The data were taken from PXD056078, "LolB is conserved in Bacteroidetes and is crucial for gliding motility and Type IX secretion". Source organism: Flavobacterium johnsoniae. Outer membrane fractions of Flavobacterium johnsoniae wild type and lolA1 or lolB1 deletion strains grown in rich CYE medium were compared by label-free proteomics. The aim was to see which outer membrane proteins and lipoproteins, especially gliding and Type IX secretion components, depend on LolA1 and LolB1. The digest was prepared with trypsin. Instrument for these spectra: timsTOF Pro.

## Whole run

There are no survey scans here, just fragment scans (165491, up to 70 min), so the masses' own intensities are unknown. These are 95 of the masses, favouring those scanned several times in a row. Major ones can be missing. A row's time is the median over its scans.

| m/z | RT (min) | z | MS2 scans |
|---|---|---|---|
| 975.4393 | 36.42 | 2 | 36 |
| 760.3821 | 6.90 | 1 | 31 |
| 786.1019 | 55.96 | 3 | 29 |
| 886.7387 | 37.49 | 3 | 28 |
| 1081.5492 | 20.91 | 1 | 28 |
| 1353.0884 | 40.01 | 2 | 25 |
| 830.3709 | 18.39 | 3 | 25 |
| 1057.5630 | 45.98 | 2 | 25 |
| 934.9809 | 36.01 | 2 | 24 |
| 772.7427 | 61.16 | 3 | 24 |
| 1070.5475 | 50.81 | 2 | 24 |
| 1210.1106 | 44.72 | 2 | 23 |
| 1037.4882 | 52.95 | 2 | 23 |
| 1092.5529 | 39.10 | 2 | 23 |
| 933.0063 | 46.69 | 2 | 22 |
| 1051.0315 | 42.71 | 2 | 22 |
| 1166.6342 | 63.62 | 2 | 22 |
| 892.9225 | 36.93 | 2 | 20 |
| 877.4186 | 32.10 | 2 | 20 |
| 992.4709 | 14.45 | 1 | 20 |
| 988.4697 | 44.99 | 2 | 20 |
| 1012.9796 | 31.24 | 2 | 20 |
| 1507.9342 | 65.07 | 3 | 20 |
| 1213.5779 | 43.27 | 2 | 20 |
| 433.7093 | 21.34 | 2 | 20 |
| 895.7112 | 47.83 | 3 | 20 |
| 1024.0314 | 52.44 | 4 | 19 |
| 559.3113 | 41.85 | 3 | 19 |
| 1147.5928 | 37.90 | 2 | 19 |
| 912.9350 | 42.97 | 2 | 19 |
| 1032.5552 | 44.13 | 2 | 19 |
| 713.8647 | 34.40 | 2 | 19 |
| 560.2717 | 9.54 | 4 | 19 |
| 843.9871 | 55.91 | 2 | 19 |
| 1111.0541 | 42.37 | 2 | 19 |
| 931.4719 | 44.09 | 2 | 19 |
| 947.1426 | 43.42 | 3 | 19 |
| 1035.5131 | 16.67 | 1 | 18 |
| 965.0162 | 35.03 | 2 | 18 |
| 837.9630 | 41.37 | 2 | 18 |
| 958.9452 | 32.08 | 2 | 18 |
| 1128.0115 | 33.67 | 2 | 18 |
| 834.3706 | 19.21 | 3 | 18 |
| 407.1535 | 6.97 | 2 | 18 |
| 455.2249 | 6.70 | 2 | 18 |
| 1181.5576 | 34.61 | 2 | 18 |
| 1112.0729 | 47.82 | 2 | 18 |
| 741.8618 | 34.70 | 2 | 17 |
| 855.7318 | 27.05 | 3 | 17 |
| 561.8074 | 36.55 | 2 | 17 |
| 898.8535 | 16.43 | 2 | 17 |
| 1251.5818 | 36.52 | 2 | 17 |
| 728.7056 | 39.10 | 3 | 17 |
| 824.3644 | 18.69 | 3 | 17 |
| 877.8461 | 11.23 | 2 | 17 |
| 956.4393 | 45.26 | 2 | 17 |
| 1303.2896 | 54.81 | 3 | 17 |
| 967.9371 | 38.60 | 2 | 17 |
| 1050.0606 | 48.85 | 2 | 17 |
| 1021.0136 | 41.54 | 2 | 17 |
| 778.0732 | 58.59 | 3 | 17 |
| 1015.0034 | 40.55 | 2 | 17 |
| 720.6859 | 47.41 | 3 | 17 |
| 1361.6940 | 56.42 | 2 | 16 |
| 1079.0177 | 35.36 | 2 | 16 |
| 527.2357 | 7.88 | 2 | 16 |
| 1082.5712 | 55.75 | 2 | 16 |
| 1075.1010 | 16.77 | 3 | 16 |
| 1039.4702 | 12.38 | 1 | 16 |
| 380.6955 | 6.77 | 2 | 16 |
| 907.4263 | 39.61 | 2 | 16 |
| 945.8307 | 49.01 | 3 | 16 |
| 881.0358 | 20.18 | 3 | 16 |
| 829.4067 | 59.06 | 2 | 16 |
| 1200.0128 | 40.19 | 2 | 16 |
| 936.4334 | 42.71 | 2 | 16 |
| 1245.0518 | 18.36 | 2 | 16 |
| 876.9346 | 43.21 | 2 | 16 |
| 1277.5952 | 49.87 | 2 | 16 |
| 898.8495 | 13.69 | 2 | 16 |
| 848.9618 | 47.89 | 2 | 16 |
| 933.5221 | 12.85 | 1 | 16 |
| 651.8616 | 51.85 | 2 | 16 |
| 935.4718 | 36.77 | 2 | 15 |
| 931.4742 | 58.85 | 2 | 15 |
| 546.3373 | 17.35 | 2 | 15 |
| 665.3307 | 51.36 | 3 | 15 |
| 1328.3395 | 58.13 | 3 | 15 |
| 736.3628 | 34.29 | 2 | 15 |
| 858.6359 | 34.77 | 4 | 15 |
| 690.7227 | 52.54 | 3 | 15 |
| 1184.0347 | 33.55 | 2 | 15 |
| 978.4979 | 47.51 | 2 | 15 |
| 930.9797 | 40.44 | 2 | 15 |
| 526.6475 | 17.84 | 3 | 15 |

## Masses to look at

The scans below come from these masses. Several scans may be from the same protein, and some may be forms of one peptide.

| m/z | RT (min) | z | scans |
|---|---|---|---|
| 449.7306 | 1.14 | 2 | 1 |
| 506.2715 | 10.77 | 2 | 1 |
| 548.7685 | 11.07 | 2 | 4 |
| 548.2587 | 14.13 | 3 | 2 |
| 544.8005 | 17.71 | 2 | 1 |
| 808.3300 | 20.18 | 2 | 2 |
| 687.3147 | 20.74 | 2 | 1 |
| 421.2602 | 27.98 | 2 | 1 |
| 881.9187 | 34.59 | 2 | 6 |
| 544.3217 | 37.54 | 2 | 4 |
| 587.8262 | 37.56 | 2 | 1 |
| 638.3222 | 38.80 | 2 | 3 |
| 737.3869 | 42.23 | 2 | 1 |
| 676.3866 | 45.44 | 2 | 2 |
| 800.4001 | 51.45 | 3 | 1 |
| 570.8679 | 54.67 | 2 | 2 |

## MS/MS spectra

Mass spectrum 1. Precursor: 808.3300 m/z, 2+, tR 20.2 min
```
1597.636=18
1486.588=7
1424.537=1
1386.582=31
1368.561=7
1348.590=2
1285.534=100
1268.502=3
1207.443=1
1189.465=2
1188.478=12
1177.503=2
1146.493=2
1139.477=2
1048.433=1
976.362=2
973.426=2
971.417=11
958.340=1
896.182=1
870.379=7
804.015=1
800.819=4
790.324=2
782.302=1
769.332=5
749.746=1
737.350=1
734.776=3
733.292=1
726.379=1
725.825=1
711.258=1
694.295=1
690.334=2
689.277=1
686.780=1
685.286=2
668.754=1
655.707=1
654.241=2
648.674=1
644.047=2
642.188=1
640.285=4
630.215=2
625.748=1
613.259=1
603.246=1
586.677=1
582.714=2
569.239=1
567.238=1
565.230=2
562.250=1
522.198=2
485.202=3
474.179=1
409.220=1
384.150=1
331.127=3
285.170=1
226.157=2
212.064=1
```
Likeliest peptide: DNTPGC[Carbamidomethyl]TTEAC[Carbamidomethyl]SFR
Confidence: 99%
What each peak is:
212.064 → b2-H2O
331.127 → b3
409.220 → y3
485.202 → b5
569.239 → y4
640.285 → y5
685.286 → y12-NH3²⁺
769.332 → y6
870.379 → y7
958.340 → b9-H2O
971.417 → y8
976.362 → b9
1188.478 → y10
1207.443 → b11
1268.502 → y11-NH3
1285.534 → y11
1368.561 → y12-H2O
1386.582 → y12
1424.537 → b13-NH3

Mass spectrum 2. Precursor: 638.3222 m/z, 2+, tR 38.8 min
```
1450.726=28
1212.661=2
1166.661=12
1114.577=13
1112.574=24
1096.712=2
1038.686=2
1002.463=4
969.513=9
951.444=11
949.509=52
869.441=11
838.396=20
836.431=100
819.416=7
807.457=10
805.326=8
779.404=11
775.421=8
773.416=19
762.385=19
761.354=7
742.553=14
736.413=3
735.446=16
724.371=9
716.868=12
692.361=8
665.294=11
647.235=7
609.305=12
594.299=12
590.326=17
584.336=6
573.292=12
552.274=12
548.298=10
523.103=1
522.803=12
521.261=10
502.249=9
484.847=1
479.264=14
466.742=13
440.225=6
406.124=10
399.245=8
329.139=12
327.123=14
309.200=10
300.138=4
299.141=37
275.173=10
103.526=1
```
Likeliest peptide: YYLGQVFTER
Confidence: 99%
What each peak is:
299.141 → a2
440.225 → b3
466.742 → y8-NH3²⁺
552.274 → y4
724.371 → b6
762.385 → y6-NH3
779.404 → y6
836.431 → y7
949.509 → y8
1112.574 → y9

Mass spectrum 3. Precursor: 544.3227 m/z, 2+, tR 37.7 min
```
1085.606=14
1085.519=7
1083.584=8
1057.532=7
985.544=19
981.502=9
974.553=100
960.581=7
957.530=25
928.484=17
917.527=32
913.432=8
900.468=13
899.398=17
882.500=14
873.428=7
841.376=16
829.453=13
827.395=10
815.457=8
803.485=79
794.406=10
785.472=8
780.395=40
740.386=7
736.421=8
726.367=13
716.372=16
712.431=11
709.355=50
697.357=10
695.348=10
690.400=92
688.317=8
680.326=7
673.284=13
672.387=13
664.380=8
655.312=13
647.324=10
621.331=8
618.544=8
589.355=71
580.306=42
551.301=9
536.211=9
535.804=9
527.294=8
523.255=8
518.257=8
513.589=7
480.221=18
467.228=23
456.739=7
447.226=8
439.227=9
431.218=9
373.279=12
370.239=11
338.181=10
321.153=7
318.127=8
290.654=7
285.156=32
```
Likeliest peptide: LGNLTESLLK
Confidence: 99%
What each peak is:
285.156 → b3
318.127 → int(TES)
373.279 → y3
535.804 → prec-NH3²⁺
589.355 → y5
672.387 → y6-H2O
690.400 → y6
697.357 → b7-H2O
785.472 → y7-H2O
803.485 → y7
917.527 → y8
957.530 → y9-NH3
974.553 → y9

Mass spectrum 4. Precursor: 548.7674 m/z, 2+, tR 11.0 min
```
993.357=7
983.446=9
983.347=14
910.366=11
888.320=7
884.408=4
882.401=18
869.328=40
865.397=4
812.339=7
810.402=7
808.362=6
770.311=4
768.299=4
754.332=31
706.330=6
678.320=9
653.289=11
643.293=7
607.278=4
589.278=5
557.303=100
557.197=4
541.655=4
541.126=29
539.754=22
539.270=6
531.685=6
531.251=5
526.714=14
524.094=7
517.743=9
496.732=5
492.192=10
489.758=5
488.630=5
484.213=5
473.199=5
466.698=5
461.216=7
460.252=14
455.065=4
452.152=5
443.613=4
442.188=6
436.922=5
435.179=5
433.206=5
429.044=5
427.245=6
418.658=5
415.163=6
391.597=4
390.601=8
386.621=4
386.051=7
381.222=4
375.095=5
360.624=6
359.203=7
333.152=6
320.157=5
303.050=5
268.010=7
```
Likeliest peptide: LTQTGYDGNK
Confidence: 99%
What each peak is:
433.206 → y4
539.754 → prec-H2O²⁺
653.289 → y6
754.332 → y7
882.401 → y8
983.446 → y9

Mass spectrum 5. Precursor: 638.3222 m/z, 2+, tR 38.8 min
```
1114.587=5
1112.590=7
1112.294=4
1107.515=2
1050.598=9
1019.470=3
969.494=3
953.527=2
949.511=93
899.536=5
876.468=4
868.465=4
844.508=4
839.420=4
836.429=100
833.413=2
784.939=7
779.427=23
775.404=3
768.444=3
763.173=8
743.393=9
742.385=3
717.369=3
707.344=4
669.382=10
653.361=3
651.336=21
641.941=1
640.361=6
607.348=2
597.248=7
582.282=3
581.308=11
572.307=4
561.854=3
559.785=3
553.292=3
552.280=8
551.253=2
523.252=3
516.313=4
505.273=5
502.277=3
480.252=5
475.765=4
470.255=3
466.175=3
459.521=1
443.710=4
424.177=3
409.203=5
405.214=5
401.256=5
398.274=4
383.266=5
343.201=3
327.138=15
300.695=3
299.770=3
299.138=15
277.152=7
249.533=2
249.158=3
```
The same precursor as scan 2 and at about the same time. Recurring here: that scan's y4, y7, y8 and y9.
Likeliest peptide: YYLGQVFTER
Confidence: 99%
What each peak is:
299.138 → a2
327.138 → b2
405.214 → y3
552.280 → y4
651.336 → y5
707.344 → b6-NH3
836.429 → y7
949.511 → y8
1112.590 → y9

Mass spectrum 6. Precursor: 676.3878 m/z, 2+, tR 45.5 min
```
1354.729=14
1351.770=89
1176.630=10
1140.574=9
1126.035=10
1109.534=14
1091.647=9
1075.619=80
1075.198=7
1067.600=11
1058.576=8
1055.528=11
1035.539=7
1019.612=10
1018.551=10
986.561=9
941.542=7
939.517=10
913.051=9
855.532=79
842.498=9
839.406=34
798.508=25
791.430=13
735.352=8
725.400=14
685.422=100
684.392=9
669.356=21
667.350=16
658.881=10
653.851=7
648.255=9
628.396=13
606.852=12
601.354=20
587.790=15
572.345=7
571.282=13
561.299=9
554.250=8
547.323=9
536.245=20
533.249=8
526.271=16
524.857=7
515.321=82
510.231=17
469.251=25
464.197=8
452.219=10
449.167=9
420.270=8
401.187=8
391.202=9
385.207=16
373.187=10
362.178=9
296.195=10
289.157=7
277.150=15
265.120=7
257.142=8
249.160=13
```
Likeliest peptide: YIGYGLGLPLASK
Confidence: 99%
What each peak is:
249.160 → a2
277.150 → b2
515.321 → y5
536.245 → b5-H2O
554.250 → b5
628.396 → y6
667.350 → b6
685.422 → y7
798.508 → y8
855.532 → y9
1058.576 → y11-NH3
1075.619 → y11
1351.770 → prec

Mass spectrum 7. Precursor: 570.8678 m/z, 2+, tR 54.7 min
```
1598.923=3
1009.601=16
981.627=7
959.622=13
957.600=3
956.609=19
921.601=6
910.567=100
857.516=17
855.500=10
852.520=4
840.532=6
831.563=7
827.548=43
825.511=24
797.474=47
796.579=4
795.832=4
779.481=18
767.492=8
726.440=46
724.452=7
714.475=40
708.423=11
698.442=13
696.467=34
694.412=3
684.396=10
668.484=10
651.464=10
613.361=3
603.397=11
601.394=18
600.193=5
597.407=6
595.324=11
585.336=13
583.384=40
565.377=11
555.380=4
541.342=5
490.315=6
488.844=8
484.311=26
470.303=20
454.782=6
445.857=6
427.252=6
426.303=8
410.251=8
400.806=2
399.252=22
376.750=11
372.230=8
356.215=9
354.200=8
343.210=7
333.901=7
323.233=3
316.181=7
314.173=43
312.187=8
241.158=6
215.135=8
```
Likeliest peptide: ALEIIKELVL
Confidence: 99%
What each peak is:
314.173 → b3
427.252 → b4
484.311 → int(EIIK)
583.384 → y5-H2O
601.394 → y5
696.467 → y6-H2O
714.475 → y6
779.481 → b7-H2O
797.474 → b7
827.548 → y7
910.567 → b8
956.609 → y8

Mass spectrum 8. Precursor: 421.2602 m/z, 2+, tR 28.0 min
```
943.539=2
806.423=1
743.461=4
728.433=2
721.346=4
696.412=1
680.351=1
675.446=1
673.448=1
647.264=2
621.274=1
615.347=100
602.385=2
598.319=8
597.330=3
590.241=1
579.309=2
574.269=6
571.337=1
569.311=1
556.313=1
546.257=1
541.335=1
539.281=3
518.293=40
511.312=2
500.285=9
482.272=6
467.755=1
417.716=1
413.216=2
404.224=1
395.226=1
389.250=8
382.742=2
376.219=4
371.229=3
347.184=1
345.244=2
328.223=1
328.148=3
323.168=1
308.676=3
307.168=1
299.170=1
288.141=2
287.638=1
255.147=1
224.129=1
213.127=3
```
Likeliest peptide: ILPEKNK
Confidence: 99%
What each peak is:
299.170 → y5-H2O²⁺
389.250 → y3
500.285 → y4-H2O
518.293 → y4
597.330 → y5-H2O
598.319 → y5-NH3
615.347 → y5
728.433 → y6

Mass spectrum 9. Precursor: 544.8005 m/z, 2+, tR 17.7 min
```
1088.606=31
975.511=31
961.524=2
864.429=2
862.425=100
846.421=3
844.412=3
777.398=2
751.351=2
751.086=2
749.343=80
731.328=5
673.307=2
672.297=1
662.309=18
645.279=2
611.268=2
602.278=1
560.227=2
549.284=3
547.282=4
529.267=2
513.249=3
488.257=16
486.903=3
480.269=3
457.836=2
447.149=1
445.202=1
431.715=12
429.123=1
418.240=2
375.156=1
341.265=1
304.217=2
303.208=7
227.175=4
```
Likeliest peptide: ILLSDEDKR
Confidence: 99%
What each peak is:
227.175 → b2
418.240 → y3
431.715 → y7²⁺
488.257 → y8²⁺
529.267 → y4-H2O
547.282 → y4
645.279 → y5-NH3
662.309 → y5
731.328 → y6-H2O
749.343 → y6
844.412 → y7-H2O
862.425 → y7
975.511 → y8

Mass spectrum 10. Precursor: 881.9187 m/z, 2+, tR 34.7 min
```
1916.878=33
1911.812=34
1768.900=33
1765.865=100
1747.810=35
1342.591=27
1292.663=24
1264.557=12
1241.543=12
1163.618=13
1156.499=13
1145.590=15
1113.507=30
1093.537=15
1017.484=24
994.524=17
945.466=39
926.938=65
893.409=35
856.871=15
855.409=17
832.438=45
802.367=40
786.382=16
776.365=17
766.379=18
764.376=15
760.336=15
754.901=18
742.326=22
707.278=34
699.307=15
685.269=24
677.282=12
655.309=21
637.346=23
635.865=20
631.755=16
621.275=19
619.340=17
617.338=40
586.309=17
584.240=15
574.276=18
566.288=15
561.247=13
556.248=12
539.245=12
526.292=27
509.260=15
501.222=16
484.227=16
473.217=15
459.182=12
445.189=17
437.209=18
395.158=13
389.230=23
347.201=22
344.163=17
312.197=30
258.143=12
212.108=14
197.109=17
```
Likeliest peptide: unknown

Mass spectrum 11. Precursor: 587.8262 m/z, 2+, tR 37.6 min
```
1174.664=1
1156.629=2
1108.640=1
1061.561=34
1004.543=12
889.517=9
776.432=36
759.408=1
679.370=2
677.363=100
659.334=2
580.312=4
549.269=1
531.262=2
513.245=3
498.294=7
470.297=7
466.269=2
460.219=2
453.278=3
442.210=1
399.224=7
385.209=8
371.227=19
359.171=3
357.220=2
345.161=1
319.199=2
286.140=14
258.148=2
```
Likeliest peptide: IGDIVPNFTAK
Confidence: 99%
What each peak is:
258.148 → a3
286.140 → b3
319.199 → y3
359.171 → int(PNF)
371.227 → a4
385.209 → int(GDIV)
399.224 → b4
460.219 → int(PNFT)
466.269 → y4
470.297 → a5
498.294 → b5
580.312 → y5
677.363 → y6
759.408 → y7-NH3
776.432 → y7
889.517 → y8
1004.543 → y9
1061.561 → y10

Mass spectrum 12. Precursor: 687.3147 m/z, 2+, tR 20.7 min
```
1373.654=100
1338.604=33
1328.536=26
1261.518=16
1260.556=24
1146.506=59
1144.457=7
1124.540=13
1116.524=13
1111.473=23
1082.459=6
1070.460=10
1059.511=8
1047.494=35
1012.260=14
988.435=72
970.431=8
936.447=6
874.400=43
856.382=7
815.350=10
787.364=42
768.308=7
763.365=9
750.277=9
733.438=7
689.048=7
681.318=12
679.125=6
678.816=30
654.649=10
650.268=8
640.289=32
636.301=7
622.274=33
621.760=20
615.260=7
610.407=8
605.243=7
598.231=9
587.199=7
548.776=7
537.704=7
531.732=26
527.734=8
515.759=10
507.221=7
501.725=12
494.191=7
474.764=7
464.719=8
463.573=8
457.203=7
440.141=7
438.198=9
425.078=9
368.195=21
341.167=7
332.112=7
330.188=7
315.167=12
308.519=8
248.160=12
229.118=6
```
Likeliest peptide: INSANSFDYNTK
Confidence: 90%
What each peak is:
248.160 → y2
315.167 → b3
368.195 → b4-H2O
494.191 → int(DYNT)
622.274 → y5-H2O
640.289 → y5
678.816 → prec-NH3²⁺
787.364 → y6
856.382 → y7-H2O
874.400 → y7
970.431 → y8-H2O
988.435 → y8
1146.506 → y10
1260.556 → y11

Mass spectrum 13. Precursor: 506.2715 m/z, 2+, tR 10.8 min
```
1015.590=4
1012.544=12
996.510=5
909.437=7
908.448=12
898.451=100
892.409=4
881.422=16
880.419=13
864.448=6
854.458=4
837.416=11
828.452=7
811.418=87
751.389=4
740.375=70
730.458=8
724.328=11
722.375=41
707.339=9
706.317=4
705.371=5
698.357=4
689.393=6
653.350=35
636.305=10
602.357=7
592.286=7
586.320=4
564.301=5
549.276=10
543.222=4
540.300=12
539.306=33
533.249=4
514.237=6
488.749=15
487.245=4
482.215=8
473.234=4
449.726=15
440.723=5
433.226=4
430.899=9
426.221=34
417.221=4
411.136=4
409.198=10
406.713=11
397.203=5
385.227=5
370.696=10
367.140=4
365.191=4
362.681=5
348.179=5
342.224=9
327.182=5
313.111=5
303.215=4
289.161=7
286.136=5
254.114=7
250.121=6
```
Likeliest peptide: ISASNLHNR
Confidence: 99%
What each peak is:
289.161 → y2
327.182 → y5²⁺
365.191 → int(NLH)
370.696 → y6²⁺
397.203 → y7-H2O²⁺
409.198 → y3-NH3
426.221 → y3
440.723 → y8-H2O²⁺
449.726 → y8²⁺
473.234 → b5
539.306 → y4
586.320 → b6
653.350 → y5
705.371 → b7-H2O
722.375 → y6-H2O
740.375 → y6
811.418 → y7
837.416 → b8
881.422 → y8-NH3
898.451 → y8

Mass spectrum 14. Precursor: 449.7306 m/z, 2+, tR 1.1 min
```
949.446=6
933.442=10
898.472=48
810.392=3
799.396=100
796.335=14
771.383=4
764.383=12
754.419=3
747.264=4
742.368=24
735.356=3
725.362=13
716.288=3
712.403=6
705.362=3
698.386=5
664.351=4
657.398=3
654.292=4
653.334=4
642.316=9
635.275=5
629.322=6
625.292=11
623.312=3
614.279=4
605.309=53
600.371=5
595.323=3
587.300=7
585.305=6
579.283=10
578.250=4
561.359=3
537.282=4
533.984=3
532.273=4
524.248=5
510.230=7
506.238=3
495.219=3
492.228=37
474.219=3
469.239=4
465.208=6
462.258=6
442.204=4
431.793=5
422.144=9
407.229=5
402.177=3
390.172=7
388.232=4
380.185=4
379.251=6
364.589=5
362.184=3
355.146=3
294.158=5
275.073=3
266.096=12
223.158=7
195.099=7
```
Likeliest peptide: VGHIESEK
Confidence: 90%
What each peak is:
294.158 → b3
474.219 → y4-H2O
492.228 → y4
587.300 → y5-H2O
605.309 → y5
623.312 → b6
742.368 → y6
799.396 → y7

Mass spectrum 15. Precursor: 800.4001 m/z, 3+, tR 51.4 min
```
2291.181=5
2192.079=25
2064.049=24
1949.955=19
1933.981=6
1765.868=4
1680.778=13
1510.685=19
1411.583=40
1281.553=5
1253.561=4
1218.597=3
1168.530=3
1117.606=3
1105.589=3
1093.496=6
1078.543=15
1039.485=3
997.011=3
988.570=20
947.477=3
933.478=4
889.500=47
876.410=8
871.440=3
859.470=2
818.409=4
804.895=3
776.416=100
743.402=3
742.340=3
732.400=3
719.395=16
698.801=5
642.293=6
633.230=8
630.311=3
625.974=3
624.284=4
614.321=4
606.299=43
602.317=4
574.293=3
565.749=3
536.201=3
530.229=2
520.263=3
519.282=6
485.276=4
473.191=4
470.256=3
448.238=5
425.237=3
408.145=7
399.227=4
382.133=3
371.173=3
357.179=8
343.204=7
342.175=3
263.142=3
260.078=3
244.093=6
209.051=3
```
Likeliest peptide: DQYEDFKDLGAEVIGISADSVK
Confidence: 90%
What each peak is:
244.093 → b2
357.179 → int(DLGA)
399.227 → int(EVIG)
448.238 → y4
519.282 → y5
536.201 → b4
719.395 → y7
776.416 → y8
889.500 → y9
988.570 → y10
997.011 → y19²⁺
1078.543 → y20²⁺
1117.606 → y11
1510.685 → b13
1680.778 → b15

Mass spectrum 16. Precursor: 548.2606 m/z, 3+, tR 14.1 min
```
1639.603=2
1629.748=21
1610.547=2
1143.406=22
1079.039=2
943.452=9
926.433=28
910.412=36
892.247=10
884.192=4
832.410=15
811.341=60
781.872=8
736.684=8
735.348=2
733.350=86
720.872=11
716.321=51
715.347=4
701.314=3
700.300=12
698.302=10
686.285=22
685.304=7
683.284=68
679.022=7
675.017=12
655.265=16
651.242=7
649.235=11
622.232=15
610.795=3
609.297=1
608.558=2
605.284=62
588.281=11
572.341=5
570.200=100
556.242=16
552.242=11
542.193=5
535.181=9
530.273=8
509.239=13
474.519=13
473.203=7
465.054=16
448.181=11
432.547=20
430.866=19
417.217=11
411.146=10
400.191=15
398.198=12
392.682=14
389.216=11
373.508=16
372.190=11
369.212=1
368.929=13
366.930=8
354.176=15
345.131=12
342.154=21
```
Likeliest peptide: MHDGEIQVQSEQNK
Confidence: 90%
What each peak is:
372.190 → y3-NH3
389.216 → y3
473.203 → int(QSEQ)
570.200 → b5
683.284 → b6
716.321 → y6-NH3
733.350 → y6
811.341 → b7
910.412 → b8
943.452 → y8-NH3

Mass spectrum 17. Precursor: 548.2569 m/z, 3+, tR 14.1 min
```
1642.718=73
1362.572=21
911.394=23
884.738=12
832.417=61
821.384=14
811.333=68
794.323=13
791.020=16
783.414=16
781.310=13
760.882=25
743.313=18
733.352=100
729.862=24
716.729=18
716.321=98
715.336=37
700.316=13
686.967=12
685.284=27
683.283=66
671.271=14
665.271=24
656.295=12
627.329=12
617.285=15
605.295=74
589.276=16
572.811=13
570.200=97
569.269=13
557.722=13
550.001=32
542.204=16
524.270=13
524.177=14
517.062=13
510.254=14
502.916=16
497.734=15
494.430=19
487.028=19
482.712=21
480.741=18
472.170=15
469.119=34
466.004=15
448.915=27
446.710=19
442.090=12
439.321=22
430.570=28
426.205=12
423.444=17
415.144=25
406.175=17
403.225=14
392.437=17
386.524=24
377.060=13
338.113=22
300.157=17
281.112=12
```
Same precursor as scan 16 and at about the same time. The peaks in common include that scan's b5, b6, b7 and y6.
Likeliest peptide: MHDGEIQVQSEQNK
Confidence: 90%
What each peak is:
300.157 → int(GEI)
406.175 → b7²⁺
446.710 → b8-H2O²⁺
480.741 → y8²⁺
542.204 → a5
570.200 → b5
605.295 → y5
665.271 → b6-H2O
683.283 → b6
715.336 → y6-H2O
716.321 → y6-NH3
733.352 → y6
794.323 → b7-NH3
811.333 → b7
832.417 → y7

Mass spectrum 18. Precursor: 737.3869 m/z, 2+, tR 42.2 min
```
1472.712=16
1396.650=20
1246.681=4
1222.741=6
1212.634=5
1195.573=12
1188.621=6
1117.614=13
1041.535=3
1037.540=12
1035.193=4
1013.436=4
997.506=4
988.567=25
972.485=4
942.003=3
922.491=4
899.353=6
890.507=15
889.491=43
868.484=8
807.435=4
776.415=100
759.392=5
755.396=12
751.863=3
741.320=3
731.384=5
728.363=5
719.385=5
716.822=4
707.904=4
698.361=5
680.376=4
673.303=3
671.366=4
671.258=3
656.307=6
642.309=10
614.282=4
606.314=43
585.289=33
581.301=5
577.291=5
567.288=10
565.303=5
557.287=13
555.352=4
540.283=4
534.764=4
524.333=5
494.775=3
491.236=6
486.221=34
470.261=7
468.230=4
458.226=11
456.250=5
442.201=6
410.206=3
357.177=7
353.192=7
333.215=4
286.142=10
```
Compared with scan 15, the neutral mass is about 925.42 Da lighter. Recurring here: that scan's y7, y8, y9, y10 and y11.
Likeliest peptide: DLGAEVIGISADSVK
Confidence: 90%
What each peak is:
286.142 → b3
333.215 → y3
357.177 → b4
458.226 → a5
486.221 → b5
567.288 → b6-H2O
585.289 → b6
606.314 → y6
671.366 → y14-NH3²⁺
698.361 → b7
719.385 → y7
755.396 → b8
759.392 → y8-NH3
776.415 → y8
868.484 → b9
889.491 → y9
988.567 → y10
1117.614 → y11

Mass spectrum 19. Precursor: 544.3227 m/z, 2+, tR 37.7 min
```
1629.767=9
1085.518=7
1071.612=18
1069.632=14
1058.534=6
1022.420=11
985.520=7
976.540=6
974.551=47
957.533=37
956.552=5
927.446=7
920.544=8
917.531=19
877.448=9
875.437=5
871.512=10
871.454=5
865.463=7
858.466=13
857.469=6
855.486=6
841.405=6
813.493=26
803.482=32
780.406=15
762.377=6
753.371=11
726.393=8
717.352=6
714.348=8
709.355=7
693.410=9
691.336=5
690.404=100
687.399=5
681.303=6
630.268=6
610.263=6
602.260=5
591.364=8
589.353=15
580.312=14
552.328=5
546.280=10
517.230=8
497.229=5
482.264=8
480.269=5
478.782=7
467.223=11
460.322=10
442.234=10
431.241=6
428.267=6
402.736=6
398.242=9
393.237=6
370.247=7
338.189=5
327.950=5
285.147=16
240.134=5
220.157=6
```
The same precursor as scan 3 and at about the same time. The peaks in common include that scan's y5, y6, y7, y8 and y9.
Likeliest peptide: LGNLTESLLK
Confidence: 99%
What each peak is:
370.247 → a4
393.237 → y7-H2O²⁺
398.242 → b4
460.322 → y4
478.782 → y9-H2O²⁺
482.264 → b5-NH3
589.353 → y5
690.404 → y6
803.482 → y7
917.531 → y8
956.552 → y9-H2O
957.533 → y9-NH3
974.551 → y9

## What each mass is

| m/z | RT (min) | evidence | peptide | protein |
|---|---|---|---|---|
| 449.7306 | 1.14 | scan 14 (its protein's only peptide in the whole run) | VGHIESEK | UPF0056 membrane protein (A0A1M5TA33) (rests on one peptide) |
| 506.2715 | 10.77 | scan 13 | ISASNLHNR | histidine kinase (A0A1M5MI70) |
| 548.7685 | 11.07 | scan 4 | LTQTGYDGNK | histidine kinase (A0A1M5MI70) |
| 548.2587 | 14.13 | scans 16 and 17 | MHDGEIQVQSEQNK | histidine kinase (A0A1M5MI70) |
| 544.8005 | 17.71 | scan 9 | ILLSDEDKR | thioredoxin-dependent peroxiredoxin (A0A1M5KXF3) |
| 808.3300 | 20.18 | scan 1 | DNTPGC[Carbamidomethyl]TTEAC[Carbamidomethyl]SFR | thioredoxin-dependent peroxiredoxin (A0A1M5KXF3) |
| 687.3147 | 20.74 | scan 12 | INSANSFDYNTK | histidine kinase (A0A1M5MI70) |
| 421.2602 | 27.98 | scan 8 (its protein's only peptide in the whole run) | ILPEKNK | Anti-FecI sigma factor, FecR (A5FCW5) (rests on one peptide) |
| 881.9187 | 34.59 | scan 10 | unlabelled | - |
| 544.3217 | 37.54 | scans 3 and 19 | LGNLTESLLK | histidine kinase (A0A1M5MI70) |
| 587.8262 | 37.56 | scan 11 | IGDIVPNFTAK | thioredoxin-dependent peroxiredoxin (A0A1M5KXF3) |
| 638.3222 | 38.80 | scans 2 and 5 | YYLGQVFTER | histidine kinase (A0A1M5MI70) |
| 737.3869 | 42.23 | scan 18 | DLGAEVIGISADSVK | thioredoxin-dependent peroxiredoxin (A0A1M5KXF3) |
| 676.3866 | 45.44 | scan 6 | YIGYGLGLPLASK | histidine kinase (A0A1M5MI70) |
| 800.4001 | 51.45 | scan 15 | DQYEDFKDLGAEVIGISADSVK | thioredoxin-dependent peroxiredoxin (A0A1M5KXF3) |
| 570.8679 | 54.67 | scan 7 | ALEIIKELVL | thioredoxin-dependent peroxiredoxin (A0A1M5KXF3) |

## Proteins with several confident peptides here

- Scans 1, 7, 9, 11, 15 and 18: 6 peptides of thioredoxin-dependent peroxiredoxin (SAMN05444388_103252, A0A1M5KXF3). These scans cover residues 5-15, 41-76, 90-98 and 143-152 of its 152 residues.
- Scans 2, 3, 4, 5, 6, 12, 13, 16, 17 and 19: 7 peptides of histidine kinase (SAMN05444388_104185, A0A1M5MI70). These scans cover residues 85-96, 121-130, 192-200, 280-299, 413-425 and 429-442 of its 460 residues.